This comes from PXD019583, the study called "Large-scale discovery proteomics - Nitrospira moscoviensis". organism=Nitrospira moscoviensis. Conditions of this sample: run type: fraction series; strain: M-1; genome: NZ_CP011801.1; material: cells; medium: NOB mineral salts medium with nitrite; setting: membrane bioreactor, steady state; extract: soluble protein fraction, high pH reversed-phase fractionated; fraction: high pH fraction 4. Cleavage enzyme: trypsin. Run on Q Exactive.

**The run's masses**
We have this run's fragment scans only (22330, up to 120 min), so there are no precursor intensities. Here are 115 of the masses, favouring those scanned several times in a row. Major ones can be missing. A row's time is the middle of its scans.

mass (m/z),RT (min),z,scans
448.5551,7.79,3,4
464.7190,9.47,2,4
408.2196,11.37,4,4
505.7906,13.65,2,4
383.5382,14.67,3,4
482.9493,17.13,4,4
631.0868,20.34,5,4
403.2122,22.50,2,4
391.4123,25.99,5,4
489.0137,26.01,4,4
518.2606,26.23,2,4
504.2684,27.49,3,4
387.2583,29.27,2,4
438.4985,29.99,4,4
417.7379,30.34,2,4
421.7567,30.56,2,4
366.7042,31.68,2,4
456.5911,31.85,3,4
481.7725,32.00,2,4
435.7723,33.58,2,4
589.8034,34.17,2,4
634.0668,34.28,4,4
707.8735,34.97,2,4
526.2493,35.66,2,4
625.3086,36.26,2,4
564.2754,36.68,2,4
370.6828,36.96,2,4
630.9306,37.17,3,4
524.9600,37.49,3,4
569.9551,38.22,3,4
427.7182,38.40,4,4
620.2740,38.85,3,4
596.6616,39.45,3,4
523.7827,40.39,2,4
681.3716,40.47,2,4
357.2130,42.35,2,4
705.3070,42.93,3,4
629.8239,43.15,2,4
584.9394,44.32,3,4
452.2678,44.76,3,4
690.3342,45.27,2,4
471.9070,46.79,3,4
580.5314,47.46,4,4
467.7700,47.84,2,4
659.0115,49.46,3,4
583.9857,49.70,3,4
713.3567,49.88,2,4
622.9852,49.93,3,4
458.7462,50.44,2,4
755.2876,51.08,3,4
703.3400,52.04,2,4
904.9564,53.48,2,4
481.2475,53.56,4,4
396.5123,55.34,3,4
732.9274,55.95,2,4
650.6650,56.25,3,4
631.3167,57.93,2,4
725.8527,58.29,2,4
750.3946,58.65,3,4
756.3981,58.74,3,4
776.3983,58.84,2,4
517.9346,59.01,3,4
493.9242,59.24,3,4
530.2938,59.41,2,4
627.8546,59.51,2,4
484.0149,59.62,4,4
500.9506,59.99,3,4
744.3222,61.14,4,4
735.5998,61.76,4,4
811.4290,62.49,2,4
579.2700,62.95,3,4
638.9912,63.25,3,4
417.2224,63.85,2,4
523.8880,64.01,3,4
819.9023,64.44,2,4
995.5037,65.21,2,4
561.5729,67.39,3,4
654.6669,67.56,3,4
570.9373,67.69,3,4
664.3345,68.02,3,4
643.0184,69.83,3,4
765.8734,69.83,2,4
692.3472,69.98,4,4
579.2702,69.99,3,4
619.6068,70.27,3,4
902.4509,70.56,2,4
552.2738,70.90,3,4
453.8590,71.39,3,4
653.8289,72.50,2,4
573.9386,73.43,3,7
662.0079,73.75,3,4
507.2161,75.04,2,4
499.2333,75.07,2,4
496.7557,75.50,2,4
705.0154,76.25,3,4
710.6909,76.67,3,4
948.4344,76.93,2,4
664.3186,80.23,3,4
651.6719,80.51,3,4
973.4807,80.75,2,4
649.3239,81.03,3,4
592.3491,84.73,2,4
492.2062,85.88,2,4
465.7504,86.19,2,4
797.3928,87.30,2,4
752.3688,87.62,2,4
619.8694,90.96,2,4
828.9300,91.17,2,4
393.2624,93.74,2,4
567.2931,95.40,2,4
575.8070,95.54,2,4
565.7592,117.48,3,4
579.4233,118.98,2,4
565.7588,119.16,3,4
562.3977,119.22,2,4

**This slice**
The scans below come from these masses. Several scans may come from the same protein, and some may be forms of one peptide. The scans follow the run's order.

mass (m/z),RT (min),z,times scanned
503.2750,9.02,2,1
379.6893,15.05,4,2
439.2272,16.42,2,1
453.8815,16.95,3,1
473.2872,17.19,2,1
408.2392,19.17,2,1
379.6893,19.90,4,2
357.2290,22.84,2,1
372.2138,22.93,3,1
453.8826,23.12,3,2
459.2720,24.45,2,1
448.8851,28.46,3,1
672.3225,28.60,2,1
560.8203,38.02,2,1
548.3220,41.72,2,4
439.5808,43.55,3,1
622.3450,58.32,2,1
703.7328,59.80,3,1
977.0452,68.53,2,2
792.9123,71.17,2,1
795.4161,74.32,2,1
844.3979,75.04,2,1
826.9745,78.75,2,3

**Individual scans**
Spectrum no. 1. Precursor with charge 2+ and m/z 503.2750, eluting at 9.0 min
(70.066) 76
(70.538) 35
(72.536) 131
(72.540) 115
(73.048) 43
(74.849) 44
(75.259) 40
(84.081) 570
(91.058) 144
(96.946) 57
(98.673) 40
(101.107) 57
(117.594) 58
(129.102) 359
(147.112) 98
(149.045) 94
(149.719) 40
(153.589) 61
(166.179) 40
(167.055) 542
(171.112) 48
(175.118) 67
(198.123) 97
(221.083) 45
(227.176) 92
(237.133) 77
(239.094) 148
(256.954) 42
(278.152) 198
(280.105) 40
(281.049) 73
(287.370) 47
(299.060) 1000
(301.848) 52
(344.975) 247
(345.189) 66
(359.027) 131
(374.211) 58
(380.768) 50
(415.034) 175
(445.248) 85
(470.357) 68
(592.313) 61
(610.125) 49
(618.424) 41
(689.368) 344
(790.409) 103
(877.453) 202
Putative peptide: KSTPFAAQR (prob. 0.99)
Protein: Small ribosomal subunit protein uS11 (rpsK, A0A0K2G9W5)
Ions assigned:
imm(P) 70.07
imm(K-NH3) 84.08
a1 101.11
y1 175.12
b2-H2O 198.12
y6²⁺ 345.19
y3 374.21
y4 445.25
y5 592.31
y6 689.37
y7 790.41
y8 877.45

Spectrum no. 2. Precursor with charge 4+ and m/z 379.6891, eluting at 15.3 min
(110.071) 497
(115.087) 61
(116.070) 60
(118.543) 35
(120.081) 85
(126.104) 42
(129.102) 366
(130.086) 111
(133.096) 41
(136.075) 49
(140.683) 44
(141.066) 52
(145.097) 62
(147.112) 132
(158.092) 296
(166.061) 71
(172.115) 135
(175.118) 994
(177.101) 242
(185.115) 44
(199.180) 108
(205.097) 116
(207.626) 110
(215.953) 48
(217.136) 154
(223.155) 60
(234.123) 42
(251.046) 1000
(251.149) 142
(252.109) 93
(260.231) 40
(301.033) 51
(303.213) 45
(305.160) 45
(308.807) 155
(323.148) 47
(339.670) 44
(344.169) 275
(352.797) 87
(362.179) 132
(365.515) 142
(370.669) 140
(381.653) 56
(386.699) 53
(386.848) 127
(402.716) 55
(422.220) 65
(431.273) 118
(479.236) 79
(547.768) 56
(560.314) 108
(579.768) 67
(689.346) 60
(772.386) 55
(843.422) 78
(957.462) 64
Putative peptide: MLLHNAM(+15.99)EEQKR (prob. 0.98)
Protein: Uncharacterized protein (NITMOv2_4613, A0A0K2GJ68)
Ions assigned:
imm(H) 110.07
y1-NH3 158.09
y1 175.12
y3-NH3²⁺ 207.63
a2 217.14
y2 303.21
b5²⁺ 305.16
int HNA 323.15
y9³⁺ 386.85
y3 431.27
y9-CH4SO²⁺ 547.77
y4 560.31
y9²⁺ 579.77

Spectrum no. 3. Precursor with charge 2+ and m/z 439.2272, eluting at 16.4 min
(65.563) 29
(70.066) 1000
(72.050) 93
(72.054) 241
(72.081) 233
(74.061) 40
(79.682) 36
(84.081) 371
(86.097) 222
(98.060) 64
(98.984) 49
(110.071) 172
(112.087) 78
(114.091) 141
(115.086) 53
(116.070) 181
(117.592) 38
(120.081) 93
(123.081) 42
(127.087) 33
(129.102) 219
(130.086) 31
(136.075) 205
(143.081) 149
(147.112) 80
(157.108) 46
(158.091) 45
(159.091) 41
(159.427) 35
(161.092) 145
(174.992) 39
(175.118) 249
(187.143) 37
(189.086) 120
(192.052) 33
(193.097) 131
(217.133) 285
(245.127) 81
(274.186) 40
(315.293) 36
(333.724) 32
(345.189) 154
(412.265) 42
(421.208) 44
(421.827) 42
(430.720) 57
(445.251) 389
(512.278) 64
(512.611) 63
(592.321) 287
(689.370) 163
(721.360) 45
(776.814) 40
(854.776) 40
Compared with scan 1, the neutral mass is about 128.10 Da lighter. The peaks in common include scan 1's y1, y4, y5, y6 and y6²⁺.
Putative peptide: STPFAAQR (prob. 0.95)
Protein: Small ribosomal subunit protein uS11 (rpsK, A0A0K2G9W5)
Ions assigned:
imm(P) 70.07
imm(T) 74.06
imm(R-NH3) 112.09
int AA-CO 115.09
imm(F) 120.08
int AA 143.08
y1-H2O 157.11
y1-NH3 158.09
a2 161.09
y1 175.12
b2 189.09
int PF-CO 217.13
int PF 245.13
y6²⁺ 345.19
y4 445.25
y5 592.32
y6 689.37

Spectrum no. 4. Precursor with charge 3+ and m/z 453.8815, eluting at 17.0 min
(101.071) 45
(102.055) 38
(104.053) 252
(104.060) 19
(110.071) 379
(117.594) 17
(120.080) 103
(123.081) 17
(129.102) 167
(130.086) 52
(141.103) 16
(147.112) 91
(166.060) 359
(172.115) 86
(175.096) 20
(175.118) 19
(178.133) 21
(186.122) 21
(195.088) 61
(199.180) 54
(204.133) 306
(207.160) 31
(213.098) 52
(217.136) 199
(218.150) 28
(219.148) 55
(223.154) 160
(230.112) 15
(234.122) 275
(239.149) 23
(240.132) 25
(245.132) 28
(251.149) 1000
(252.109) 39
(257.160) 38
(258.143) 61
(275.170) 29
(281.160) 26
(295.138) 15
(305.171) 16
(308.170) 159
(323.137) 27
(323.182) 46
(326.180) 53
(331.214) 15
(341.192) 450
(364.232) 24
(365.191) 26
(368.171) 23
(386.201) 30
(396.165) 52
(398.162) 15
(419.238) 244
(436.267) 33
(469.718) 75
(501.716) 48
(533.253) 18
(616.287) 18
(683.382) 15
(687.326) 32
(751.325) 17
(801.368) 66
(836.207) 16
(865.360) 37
Relative to scan 2, the neutral mass is about 156.10 Da lighter. Shifted by that mass, divided by the ion's charge: that scan's y2 to 147.11 (y1 here), y3 to 275.17 (y2 here), y9²⁺ to 501.72 (y8²⁺ here).
Putative peptide: MLLHNAM(+15.99)EEQK (prob. 0.99)
Protein: Uncharacterized protein (NITMOv2_4613, A0A0K2GJ68)
Ions assigned:
imm(Q) 101.07
imm(E) 102.06
imm(M) 104.05
imm(H) 110.07
y1-H2O 129.10
y1-NH3 130.09
y1 147.11
a2 217.14
b2 245.13
y2-H2O 257.16
y2-NH3 258.14
y2 275.17
int LLH 364.23
int LHN 365.19
y3-H2O 386.20
y8-CH4SO²⁺ 469.72
y8²⁺ 501.72
y4 533.25
y5-CH4SO 616.29
y6-CH4SO 687.33
y6 751.33
y7-CH4SO 801.37
y7 865.36

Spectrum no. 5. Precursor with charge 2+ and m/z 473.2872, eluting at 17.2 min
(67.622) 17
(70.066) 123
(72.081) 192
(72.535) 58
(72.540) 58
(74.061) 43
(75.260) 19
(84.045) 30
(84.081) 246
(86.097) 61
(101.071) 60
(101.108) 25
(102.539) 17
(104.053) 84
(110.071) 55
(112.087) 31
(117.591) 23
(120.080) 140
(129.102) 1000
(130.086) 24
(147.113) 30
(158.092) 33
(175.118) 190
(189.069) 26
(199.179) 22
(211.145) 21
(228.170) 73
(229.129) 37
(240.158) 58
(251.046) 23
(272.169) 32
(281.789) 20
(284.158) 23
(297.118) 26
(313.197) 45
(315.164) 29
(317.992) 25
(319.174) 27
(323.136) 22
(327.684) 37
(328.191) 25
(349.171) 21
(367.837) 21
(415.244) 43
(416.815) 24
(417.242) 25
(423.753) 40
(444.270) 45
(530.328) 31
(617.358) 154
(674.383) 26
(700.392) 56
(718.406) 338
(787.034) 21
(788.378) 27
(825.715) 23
Putative peptide: VKTSLLER (prob. 0.99)
Protein: Transcription termination/antitermination protein NusG (nusG, A0A0K2G9J3)
Ions assigned:
imm(V) 72.08
imm(T) 74.06
imm(E-H2O) 84.05
imm(K-NH3) 84.08
imm(L/I) 86.10
imm(K) 101.11
imm(R-NH3) 112.09
y1-NH3 158.09
y1 175.12
b2-NH3 211.15
b2 228.17
b6-NH3²⁺ 313.20
y7-NH3²⁺ 415.24
y3 417.24
y7²⁺ 423.75
y4 530.33
y5 617.36
y6-H2O 700.39
y6 718.41

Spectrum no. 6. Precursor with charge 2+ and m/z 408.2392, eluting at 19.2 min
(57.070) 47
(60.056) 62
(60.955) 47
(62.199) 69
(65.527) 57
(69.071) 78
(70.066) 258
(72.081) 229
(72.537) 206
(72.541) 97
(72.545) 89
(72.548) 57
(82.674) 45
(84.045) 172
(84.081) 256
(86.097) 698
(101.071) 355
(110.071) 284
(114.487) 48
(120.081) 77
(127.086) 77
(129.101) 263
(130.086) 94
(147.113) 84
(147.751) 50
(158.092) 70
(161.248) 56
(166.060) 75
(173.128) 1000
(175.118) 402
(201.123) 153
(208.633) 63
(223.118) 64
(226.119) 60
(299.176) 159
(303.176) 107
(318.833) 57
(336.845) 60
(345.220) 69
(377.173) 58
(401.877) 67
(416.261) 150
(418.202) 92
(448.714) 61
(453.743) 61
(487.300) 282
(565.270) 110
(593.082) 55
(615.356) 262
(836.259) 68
Putative peptide: SLQAAGLR (prob. 0.99)
Protein: Small ribosomal subunit protein uS11 (rpsK, A0A0K2G9W5)
Ions assigned:
imm(Q-NH3) 84.05
imm(L/I) 86.10
imm(Q) 101.07
y1-NH3 158.09
a2 173.13
y1 175.12
b2 201.12
y4²⁺ 208.63
y3 345.22
y4 416.26
y5 487.30
y6 615.36

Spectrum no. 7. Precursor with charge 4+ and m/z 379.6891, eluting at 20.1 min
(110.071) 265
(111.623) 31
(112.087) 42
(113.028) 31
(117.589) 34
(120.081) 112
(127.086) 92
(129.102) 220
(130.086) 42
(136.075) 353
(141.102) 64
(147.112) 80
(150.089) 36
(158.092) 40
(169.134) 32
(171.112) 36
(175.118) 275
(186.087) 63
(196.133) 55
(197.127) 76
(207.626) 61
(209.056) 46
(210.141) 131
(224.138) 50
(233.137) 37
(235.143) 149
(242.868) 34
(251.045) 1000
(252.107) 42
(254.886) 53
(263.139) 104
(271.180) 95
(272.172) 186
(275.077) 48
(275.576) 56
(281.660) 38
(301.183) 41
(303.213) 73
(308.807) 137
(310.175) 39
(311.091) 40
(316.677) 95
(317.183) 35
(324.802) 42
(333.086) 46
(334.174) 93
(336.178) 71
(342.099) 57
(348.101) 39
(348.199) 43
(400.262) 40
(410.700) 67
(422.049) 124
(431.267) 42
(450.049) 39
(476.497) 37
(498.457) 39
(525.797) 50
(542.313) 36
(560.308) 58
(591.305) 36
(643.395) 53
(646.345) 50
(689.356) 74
Same precursor as scan 2, but 5 min later. A modification may sit on another residue here, which would move the fragments between the two sites. Shared peaks include that scan's y1, y2, y3 and y4.
Putative peptide: M(+15.99)LLHNAMEEQKR (prob. 0.55) or MLLHNAM(+15.99)EEQKR (prob. 0.40)
These differ only in where the modification sits.
Protein: Uncharacterized protein (NITMOv2_4613, A0A0K2GJ68)
Ions assigned, assuming the first:
imm(H) 110.07
imm(R-NH3) 112.09
y1-NH3 158.09
y1 175.12
b2-CH4SO 197.13
y3-NH3²⁺ 207.63
y2 303.21
y5-H2O²⁺ 336.18
y6²⁺ 410.70
y3 431.27
y4 560.31
y5 689.36

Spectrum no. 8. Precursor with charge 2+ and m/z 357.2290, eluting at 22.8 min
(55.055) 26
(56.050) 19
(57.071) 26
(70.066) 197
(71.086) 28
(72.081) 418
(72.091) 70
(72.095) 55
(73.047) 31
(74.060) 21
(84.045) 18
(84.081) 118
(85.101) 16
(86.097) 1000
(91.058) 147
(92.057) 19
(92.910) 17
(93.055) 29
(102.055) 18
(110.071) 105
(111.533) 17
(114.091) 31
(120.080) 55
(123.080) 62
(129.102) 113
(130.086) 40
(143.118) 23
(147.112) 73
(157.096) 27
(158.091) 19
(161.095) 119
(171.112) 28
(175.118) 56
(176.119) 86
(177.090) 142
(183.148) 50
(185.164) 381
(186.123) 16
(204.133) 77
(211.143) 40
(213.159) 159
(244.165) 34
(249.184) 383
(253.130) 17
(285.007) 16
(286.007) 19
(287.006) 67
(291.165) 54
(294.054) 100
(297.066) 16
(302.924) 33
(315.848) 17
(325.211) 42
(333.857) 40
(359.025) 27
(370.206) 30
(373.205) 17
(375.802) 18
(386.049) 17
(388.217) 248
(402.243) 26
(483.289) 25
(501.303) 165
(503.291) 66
Putative peptide: IVLPSGK (prob. 0.99)
Protein: FAD-binding FR-type domain-containing protein (NITMOv2_1592, A0A0K2GAL9)
Ions assigned:
imm(P) 70.07
imm(V) 72.08
imm(K-NH3) 84.08
imm(L/I) 86.10
y1-H2O 129.10
y1-NH3 130.09
y1 147.11
int LP-CO 183.15
a2 185.16
y2-H2O 186.12
y2 204.13
int LP 211.14
b2 213.16
y3 291.17
y4-H2O 370.21
y4 388.22
y5-H2O 483.29
y5 501.30

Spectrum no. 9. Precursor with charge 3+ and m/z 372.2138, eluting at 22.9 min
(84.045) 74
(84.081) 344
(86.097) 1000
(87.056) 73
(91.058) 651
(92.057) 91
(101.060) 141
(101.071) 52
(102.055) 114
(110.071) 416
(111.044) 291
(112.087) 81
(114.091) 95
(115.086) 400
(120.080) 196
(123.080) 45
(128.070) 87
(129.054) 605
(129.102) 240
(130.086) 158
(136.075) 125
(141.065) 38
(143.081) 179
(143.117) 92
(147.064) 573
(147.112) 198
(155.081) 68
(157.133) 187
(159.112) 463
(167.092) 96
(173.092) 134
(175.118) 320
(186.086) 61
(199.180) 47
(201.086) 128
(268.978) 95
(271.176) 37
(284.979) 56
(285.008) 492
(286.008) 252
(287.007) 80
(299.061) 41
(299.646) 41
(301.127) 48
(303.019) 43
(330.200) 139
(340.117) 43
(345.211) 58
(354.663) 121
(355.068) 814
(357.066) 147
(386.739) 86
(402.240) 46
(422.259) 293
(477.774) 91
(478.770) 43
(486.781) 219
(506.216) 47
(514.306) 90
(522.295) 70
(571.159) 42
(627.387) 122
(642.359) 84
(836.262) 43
Putative peptide: AAEALSQLRR (prob. 0.99)
Protein: Uncharacterized protein (NITMOv2_0793, A0A0K2G8E1)
Ions assigned:
imm(E-H2O) 84.05
imm(L/I) 86.10
imm(Q) 101.07
imm(E) 102.06
imm(R-NH3) 112.09
a2 115.09
b2 143.08
y1 175.12
y5²⁺ 330.20
y6²⁺ 386.74
y7²⁺ 422.26
y8-H2O²⁺ 477.77
y8²⁺ 486.78
y9²⁺ 522.30
y5-NH3 642.36

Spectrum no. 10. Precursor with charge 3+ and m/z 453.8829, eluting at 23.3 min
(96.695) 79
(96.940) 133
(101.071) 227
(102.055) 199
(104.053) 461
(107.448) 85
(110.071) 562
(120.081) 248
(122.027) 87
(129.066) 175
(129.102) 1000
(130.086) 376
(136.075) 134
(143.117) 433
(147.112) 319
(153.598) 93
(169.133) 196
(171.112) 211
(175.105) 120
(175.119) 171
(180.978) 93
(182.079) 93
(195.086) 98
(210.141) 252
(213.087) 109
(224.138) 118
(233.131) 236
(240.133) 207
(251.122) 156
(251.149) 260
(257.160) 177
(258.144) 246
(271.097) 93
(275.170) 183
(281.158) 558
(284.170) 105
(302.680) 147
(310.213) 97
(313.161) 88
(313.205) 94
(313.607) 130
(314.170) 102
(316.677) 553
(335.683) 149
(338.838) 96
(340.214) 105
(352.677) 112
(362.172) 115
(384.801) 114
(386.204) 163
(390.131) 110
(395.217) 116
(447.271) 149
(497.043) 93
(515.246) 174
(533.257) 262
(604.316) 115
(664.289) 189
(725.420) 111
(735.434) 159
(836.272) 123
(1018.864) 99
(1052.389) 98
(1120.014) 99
Same precursor as scan 4, but 6 min later. A modification may sit on another residue here, which would move the fragments between the two sites. Recurring here: that scan's y1, y2 and y4.
Putative peptide: M(+15.99)LLHNAMEEQK (prob. 0.95)
Protein: Uncharacterized protein (NITMOv2_4613, A0A0K2GJ68)
Ions assigned:
imm(Q) 101.07
imm(E) 102.06
imm(M) 104.05
imm(H) 110.07
y1-H2O 129.10
y1-NH3 130.09
y1 147.11
a2 233.13
y2-H2O 257.16
y2-NH3 258.14
y2 275.17
b3-CH4SO 310.21
b5²⁺ 313.16
y3-H2O 386.20
int MEE 390.13
b4-CH4SO 447.27
y4-H2O 515.25
y4 533.26
y5 664.29

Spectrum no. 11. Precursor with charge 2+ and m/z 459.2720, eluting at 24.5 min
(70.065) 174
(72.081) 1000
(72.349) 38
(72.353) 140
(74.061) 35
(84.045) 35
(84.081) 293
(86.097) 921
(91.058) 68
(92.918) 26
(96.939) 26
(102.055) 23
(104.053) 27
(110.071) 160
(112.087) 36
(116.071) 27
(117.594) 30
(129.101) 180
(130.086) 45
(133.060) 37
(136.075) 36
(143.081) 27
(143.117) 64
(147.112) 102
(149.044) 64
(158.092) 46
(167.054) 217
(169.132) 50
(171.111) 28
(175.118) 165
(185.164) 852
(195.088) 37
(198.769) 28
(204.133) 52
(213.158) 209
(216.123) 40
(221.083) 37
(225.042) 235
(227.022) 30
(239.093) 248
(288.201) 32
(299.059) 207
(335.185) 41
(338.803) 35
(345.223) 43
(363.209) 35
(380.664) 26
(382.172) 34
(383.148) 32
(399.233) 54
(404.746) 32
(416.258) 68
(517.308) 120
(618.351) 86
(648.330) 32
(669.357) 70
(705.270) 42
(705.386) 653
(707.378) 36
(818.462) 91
Putative peptide: VLSTTAGLR (prob. 0.99)
Protein: Putative 2-octaprenyl-3-methyl-6-methoxy-1, 4-benzoquinol hydroxylase (NITMOv2_2393, A0A0K2GCY0)
Ions assigned:
imm(V) 72.08
imm(T) 74.06
imm(L/I) 86.10
imm(R-NH3) 112.09
int GL-CO 143.12
y1-NH3 158.09
int GL 171.11
y1 175.12
a2 185.16
b2 213.16
y2 288.20
y3 345.22
y4-NH3 399.23
y4 416.26
y5 517.31
y6 618.35
y7 705.39
y8 818.46

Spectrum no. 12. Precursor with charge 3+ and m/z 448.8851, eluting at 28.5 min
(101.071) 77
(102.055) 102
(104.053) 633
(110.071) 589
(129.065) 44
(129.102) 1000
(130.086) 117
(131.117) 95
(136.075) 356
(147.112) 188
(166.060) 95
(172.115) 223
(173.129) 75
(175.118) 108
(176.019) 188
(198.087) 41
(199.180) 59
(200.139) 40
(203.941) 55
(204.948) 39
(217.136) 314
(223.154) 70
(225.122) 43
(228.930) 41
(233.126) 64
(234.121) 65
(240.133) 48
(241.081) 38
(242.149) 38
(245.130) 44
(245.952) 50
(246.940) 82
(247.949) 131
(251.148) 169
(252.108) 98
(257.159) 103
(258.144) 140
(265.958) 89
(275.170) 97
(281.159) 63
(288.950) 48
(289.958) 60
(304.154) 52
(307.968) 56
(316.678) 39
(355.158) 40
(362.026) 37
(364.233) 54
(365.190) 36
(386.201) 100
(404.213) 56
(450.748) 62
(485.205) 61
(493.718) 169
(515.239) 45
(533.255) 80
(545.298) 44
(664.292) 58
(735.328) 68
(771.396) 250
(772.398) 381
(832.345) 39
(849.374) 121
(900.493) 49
Putative peptide: MLLHNAMEEQK selected as M+1 (prob. 0.99)
Protein: Uncharacterized protein (NITMOv2_4613, A0A0K2GJ68)
Ions assigned:
imm(Q) 101.07
imm(E) 102.06
imm(M) 104.05
imm(H) 110.07
y1-H2O 129.10
y1-NH3 130.09
y1 147.11
a2 217.14
b2 245.13
y2-H2O 257.16
y2-NH3 258.14
y2 275.17
int LLH 364.23
int LHN 365.19
y3-H2O 386.20
y3 404.21
y8-NH3²⁺ 485.21
y8²⁺ 493.72
y4-H2O 515.24
y4 533.26
y5 664.29
y6 735.33
y7-NH3 832.35
y7 849.37

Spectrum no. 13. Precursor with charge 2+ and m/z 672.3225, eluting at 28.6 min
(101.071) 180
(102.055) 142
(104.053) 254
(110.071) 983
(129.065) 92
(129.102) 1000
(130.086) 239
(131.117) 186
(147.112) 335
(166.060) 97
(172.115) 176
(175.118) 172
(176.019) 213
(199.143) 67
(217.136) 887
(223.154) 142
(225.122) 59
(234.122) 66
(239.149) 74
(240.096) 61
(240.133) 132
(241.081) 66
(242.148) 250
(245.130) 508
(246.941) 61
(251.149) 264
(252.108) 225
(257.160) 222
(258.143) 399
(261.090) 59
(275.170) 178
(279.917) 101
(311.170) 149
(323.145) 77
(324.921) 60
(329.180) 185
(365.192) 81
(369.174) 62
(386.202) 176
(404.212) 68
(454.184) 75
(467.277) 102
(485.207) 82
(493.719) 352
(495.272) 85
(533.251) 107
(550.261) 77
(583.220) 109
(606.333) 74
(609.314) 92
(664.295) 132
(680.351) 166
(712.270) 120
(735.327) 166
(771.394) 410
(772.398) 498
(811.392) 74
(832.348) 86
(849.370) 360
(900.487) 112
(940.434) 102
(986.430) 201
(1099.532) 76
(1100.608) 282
Against scan 4, the neutral mass is about 15.99 Da lighter. The peaks in common include that scan's b2, y1, y2 and y4. Moved by the same mass, divided by the ion's charge: scan 4's y6 to 735.33, y7 to 849.37, y8²⁺ to 493.72.
Putative peptide: MLLHNAMEEQK (prob. 0.99)
Protein: Uncharacterized protein (NITMOv2_4613, A0A0K2GJ68)
Ions assigned:
imm(Q) 101.07
imm(E) 102.06
imm(M) 104.05
imm(H) 110.07
y1-H2O 129.10
y1-NH3 130.09
y1 147.11
a2 217.14
int LH-CO 223.15
b2 245.13
int LH 251.15
int HN 252.11
y2-H2O 257.16
y2-NH3 258.14
int ME 261.09
y2 275.17
int HNA 323.15
int LHN 365.19
y3-H2O 386.20
y3 404.21
int HNAM 454.18
a4 467.28
y8-NH3²⁺ 485.21
y8²⁺ 493.72
b4 495.27
y4 533.25
y9²⁺ 550.26
b5 609.31
y5 664.30
b6 680.35
y6 735.33
b7 811.39
y7-NH3 832.35
y7 849.37
b8 940.43
y8 986.43

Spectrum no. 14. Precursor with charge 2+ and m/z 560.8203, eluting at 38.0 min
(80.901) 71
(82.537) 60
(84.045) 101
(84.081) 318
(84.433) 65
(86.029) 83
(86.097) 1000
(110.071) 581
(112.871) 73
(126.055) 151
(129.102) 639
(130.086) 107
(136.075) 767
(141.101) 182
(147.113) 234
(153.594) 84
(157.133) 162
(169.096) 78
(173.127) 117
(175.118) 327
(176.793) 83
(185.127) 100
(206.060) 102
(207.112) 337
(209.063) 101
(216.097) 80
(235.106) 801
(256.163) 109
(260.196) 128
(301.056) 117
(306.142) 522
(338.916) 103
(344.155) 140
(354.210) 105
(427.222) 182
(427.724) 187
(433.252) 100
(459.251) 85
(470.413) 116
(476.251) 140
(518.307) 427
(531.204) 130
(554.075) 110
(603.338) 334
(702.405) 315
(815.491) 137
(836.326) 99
Putative peptide: YAAIVGGSAAIK (prob. 0.99)
Protein: Transcriptional regulatory protein ZraR (zraR, A0A0K2GGP2)
Ions assigned:
imm(K-NH3) 84.08
imm(L/I) 86.10
y1-H2O 129.10
y1-NH3 130.09
imm(Y) 136.08
y1 147.11
int AI-CO 157.13
int AI 185.13
a2 207.11
int GSA 216.10
b2 235.11
int AAI 256.16
y2 260.20
b3 306.14
b5 518.31
y7 603.34
y8 702.41
y9 815.49

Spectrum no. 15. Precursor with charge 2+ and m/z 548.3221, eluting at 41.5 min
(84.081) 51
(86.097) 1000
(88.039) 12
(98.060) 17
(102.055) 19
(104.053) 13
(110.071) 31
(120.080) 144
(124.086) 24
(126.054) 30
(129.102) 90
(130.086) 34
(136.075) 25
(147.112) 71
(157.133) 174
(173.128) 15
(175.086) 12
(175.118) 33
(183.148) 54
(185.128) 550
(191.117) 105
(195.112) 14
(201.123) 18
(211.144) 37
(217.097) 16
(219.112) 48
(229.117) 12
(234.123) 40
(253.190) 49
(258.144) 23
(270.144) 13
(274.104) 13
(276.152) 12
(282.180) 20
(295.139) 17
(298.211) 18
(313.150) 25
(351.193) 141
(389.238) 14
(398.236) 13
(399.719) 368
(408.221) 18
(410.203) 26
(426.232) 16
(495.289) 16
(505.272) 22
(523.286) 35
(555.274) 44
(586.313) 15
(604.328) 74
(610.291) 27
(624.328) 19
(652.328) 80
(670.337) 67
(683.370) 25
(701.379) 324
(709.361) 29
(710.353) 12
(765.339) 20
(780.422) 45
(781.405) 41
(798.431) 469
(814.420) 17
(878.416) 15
Putative peptide: IAIPPGGTLEK (prob. 0.99)
Protein: Uncharacterized protein (NITMOv2_4613, A0A0K2GJ68)
Ions assigned:
imm(K-NH3) 84.08
imm(L/I) 86.10
imm(E) 102.06
y1-H2O 129.10
y1-NH3 130.09
y1 147.11
a2 157.13
int IP-CO 183.15
b2 185.13
int PP 195.11
int IP 211.14
y2-H2O 258.14
y2 276.15
int AIP 282.18
b3 298.21
int PGGT 313.15
y7²⁺ 351.19
y3 389.24
y8²⁺ 399.72
int PPGGT 410.20
int PGGTL 426.23
int PPGGTL 523.29
int PGGTLE 555.27
y6-H2O 586.31
y6 604.33
y7-H2O 683.37
y7 701.38
y8-H2O 780.42
y8-NH3 781.41
y8 798.43

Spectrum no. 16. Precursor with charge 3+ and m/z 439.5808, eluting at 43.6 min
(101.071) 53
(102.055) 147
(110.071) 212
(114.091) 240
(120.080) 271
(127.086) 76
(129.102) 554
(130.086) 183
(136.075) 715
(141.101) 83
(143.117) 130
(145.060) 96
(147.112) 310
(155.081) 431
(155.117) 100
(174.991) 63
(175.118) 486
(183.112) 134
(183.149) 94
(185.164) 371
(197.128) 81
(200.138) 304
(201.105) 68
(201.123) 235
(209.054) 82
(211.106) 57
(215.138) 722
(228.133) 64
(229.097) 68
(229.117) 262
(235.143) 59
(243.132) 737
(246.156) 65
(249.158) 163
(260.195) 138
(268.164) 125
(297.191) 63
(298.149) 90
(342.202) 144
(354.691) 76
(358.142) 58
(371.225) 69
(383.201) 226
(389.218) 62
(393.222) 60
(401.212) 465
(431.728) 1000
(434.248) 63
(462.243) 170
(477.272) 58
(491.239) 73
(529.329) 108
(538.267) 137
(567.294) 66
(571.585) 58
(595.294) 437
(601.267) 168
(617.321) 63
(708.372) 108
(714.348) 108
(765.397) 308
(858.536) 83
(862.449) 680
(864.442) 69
Putative peptide: IEVIPGIGHPER (prob. 0.99)
Protein: FAD-binding FR-type domain-containing protein (NITMOv2_1592, A0A0K2GAL9)
Ions assigned:
imm(E) 102.06
imm(H) 110.07
int PG-CO 127.09
int PG 155.08
y1 175.12
int EV-CO 201.12
int EV-H2O 211.11
a2 215.14
int GIG 228.13
int EV 229.12
b2 243.13
int IPG 268.16
y5²⁺ 298.15
b3 342.20
y6²⁺ 354.69
y7²⁺ 383.20
y3 401.21
y8²⁺ 431.73
int PGIGH 462.24
y4 538.27
y5 595.29
y6 708.37
y7 765.40
y8 862.45

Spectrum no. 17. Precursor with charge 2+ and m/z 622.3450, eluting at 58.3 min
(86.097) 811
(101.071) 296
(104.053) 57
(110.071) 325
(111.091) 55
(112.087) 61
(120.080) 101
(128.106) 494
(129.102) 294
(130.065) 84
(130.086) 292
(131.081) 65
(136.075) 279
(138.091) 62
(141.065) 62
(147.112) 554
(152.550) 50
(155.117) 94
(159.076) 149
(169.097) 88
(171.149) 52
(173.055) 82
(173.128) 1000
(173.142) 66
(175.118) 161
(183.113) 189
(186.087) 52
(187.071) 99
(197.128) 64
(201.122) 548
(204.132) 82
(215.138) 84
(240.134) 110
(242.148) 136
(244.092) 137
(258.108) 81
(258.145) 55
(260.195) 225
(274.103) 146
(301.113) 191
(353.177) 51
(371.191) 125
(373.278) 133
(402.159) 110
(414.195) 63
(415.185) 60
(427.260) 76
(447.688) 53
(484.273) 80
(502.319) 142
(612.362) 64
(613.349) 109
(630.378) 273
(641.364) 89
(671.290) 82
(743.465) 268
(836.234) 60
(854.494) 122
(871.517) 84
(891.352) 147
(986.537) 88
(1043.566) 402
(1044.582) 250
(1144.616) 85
Putative peptide: VTGDQLQEILK (prob. 0.99)
Protein: Formate dehydrogenase, gamma subunit (fdsG, A0A0K2GH83)
Ions assigned:
imm(L/I) 86.10
imm(Q) 101.07
y1-H2O 129.10
y1-NH3 130.09
int TG-CO 131.08
int TG-H2O 141.07
y1 147.11
int TG 159.08
int GD 173.06
a2 173.13
b2-H2O 183.11
b2 201.12
b3-H2O 240.13
int QL 242.15
int DQ 244.09
int QE 258.11
b3 258.15
y2 260.20
int TGD 274.10
int GDQ 301.11
int LQE-H2O 353.18
int LQE 371.19
y3 373.28
int TGDQ 402.16
int GDQL 414.20
y7-H2O²⁺ 427.26
int LQEI 484.27
y4 502.32
y5-H2O 612.36
y5 630.38
y6 743.47
y7-NH3 854.49
y7 871.52
y8 986.54
y9 1043.57
y10 1144.62

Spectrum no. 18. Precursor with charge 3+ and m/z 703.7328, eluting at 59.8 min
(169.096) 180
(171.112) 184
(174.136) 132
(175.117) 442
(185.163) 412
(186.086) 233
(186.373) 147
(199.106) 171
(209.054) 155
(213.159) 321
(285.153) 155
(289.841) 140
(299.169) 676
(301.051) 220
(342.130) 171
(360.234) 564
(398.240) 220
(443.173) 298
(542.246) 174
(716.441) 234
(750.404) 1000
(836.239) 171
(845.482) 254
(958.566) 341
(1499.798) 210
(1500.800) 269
Putative peptide: LGQVLVPTEDVIEIKDGKR (prob. 0.99)
Protein: Transcription termination/antitermination protein NusG (nusG, A0A0K2G9J3)
Ions assigned:
b2 171.11
y1 175.12
int VL-CO 185.16
int GQ 186.09
int PT 199.11
int VL 213.16
int GQV 285.15
b3 299.17
y3 360.23
b4 398.24
int PTED 443.17
int PTEDV 542.25
y6 716.44
y13²⁺ 750.40
y7 845.48
y8 958.57
y13 1499.80
y13 13C 1500.80

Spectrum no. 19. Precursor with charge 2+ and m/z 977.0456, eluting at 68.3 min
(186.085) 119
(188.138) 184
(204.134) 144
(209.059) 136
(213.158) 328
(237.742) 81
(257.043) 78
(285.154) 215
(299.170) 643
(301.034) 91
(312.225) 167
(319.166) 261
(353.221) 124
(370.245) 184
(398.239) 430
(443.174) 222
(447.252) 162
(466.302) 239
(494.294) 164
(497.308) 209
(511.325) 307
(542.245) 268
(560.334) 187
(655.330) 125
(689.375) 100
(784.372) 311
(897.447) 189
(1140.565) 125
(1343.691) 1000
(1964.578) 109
Compared with scan 18, this peptide measures about 156.10 Da lighter. The peaks in common include that scan's b3 and b4. Moved by the same mass: that scan's y3 to 204.13 (y2 here), y6 to 560.33 (y5 here), y7 to 689.38 (y6 here), y13 to 1343.69 (y12 here).
Putative peptide: LGQVLVPTEDVIEIKDGK (prob. 0.99)
Protein: Transcription termination/antitermination protein NusG (nusG, A0A0K2G9J3)
Ions assigned:
int GQ 186.09
y2 204.13
int VL 213.16
int GQV 285.15
b3 299.17
int VLV 312.23
y3 319.17
a4 370.25
b4 398.24
int PTED 443.17
y4 447.25
b5-NH3 494.29
b5 511.33
int PTEDV 542.25
y5 560.33
int PTEDVI 655.33
y6 689.38
y12 1343.69

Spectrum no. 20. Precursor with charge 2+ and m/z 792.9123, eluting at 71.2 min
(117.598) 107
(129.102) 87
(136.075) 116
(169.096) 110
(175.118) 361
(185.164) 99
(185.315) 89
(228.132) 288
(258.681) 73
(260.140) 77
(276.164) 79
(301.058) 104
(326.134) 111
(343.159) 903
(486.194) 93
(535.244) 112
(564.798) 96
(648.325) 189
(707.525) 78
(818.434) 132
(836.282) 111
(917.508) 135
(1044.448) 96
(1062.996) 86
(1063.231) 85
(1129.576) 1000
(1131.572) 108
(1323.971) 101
Putative peptide: LNDLPDVAVLSASDR (prob. 0.99)
Protein: Malate dehydrogenase (Oxaloacetate-decarboxylating) (maeA, A0A0K2GC35)
Ions assigned:
y1 175.12
b2 228.13
b3-NH3 326.13
b3 343.16
y5 535.24
y6 648.33
y8 818.43
y11 1129.58

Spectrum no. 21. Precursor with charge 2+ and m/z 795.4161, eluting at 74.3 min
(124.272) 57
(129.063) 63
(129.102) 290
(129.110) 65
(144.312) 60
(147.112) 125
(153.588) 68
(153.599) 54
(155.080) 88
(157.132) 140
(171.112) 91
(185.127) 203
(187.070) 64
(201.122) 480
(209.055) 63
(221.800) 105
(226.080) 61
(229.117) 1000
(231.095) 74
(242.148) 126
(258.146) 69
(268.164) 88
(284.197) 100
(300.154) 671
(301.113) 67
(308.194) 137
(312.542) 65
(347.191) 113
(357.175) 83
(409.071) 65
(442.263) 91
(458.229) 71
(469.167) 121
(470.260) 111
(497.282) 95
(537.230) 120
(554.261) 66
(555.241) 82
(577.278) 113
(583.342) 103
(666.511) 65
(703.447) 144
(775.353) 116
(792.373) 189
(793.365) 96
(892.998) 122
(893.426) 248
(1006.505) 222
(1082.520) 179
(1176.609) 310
Putative peptide: DLAIGLLTSQTEAEK selected as M+1 (prob. 0.90)
Protein: Cell division protein FtsA (ftsA, A0A0K2G7Y0)
Ions assigned:
y1-H2O 129.10
y1 147.11
int LA-CO 157.13
int IG 171.11
int LA 185.13
a2 201.12
b2 229.12
int TE 231.10
int AIG 242.15
y2-H2O 258.15
int IGL 284.20
b3 300.15
y3 347.19
a5 442.26
y4-H2O 458.23
b5 470.26
y5 577.28
b6 583.34
y7-NH3 775.35
y7 792.37
y8 893.43
y9 1006.51
y11 1176.61

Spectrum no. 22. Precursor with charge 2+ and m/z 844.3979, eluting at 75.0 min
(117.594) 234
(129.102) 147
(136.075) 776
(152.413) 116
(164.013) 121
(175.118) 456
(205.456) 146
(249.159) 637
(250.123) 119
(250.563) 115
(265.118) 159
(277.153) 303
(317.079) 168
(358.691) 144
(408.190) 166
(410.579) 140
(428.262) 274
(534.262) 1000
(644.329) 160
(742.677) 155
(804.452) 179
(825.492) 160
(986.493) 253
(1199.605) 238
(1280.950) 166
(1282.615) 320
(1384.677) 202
Putative peptide: LYESGGDYGLVPFDR (prob. 0.90)
Protein: Uncharacterized protein (NITMOv2_0793, A0A0K2G8E1)
Ions assigned:
imm(Y) 136.08
y1 175.12
a2 249.16
b2 277.15
y4 534.26
y12 1282.62

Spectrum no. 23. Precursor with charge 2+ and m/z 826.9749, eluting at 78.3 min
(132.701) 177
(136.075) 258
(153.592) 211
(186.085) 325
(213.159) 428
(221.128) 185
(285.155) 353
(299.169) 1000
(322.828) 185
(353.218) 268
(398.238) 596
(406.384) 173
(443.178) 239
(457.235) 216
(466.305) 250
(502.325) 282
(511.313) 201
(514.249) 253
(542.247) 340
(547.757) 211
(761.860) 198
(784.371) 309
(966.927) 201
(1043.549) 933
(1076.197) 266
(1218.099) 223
Compared with scan 19, the neutral mass is about 300.14 Da lighter. Shared peaks include that scan's b3 and b4. Shifted by that mass: that scan's y12 to 1043.55 (y9 here).
Putative peptide: LGQVLVPTEDVIEIK (prob. 0.90)
Protein: Transcription termination/antitermination protein NusG (nusG, A0A0K2G9J3)
Ions assigned:
int GQV 285.16
b3 299.17
b4 398.24
int PTED 443.18
y4 502.33
int PTEDV 542.25
y9 1043.55

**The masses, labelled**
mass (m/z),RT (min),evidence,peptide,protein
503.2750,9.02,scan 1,KSTPFAAQR,rpsK
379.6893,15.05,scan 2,MLLHNAM(+15.99)EEQKR,Uncharacterized protein (A0A0K2GJ68)
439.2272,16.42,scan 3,STPFAAQR,rpsK
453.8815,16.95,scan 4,MLLHNAM(+15.99)EEQK,Uncharacterized protein (A0A0K2GJ68)
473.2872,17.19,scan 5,VKTSLLER,nusG
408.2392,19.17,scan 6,SLQAAGLR,rpsK
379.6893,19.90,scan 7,M(+15.99)LLHNAMEEQKR (site uncertain),Uncharacterized protein (A0A0K2GJ68)
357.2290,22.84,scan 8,IVLPSGK,FAD-binding FR-type domain-containing protein (A0A0K2GAL9)
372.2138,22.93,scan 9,AAEALSQLRR,Uncharacterized protein (A0A0K2G8E1)
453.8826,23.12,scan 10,M(+15.99)LLHNAMEEQK,Uncharacterized protein (A0A0K2GJ68)
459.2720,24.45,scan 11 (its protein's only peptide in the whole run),VLSTTAGLR,"Putative 2-octaprenyl-3-methyl-6-methoxy-1, 4-benzoquinol hydroxylase (A0A0K2GCY0) (rests on one peptide)"
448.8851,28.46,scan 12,MLLHNAMEEQK selected as M+1,Uncharacterized protein (A0A0K2GJ68)
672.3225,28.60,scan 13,MLLHNAMEEQK,Uncharacterized protein (A0A0K2GJ68)
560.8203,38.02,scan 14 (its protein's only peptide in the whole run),YAAIVGGSAAIK,zraR (rests on one peptide)
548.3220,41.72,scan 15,IAIPPGGTLEK,Uncharacterized protein (A0A0K2GJ68)
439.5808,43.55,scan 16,IEVIPGIGHPER,FAD-binding FR-type domain-containing protein (A0A0K2GAL9)
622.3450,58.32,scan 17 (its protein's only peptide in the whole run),VTGDQLQEILK,fdsG (rests on one peptide)
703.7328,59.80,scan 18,LGQVLVPTEDVIEIKDGKR,nusG
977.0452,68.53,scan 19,LGQVLVPTEDVIEIKDGK,nusG
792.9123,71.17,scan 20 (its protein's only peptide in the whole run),LNDLPDVAVLSASDR,maeA (rests on one peptide)
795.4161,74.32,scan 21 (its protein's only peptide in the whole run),DLAIGLLTSQTEAEK selected as M+1,ftsA (rests on one peptide)
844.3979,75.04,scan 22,LYESGGDYGLVPFDR,Uncharacterized protein (A0A0K2G8E1)
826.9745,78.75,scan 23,LGQVLVPTEDVIEIK,nusG

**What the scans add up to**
- Scans 1, 3 and 6: 3 peptides of Small ribosomal subunit protein uS11 (rpsK, A0A0K2G9W5). These scans cover residues 55-63 and 97-104 of its 127 residues.
- Scans 2, 4, 7, 10, 12, 13 and 15: 3 peptides of Uncharacterized protein (NITMOv2_4613, A0A0K2GJ68). These scans cover residues 33-43 and 53-64 of its 76 residues.
- Scans 5, 18, 19 and 23: 4 peptides of Transcription termination/antitermination protein NusG (nusG, A0A0K2G9J3). These scans cover residues 18-25 and 35-53 of its 178 residues.
- Scans 8 and 16: 2 peptides of FAD-binding FR-type domain-containing protein (NITMOv2_1592, A0A0K2GAL9). These scans cover residues 44-50 and 171-182 of its 241 residues.
- Scans 9 and 22: 2 peptides of Uncharacterized protein (NITMOv2_0793, A0A0K2G8E1). These scans cover residues 254-263 and 340-354 of its 414 residues.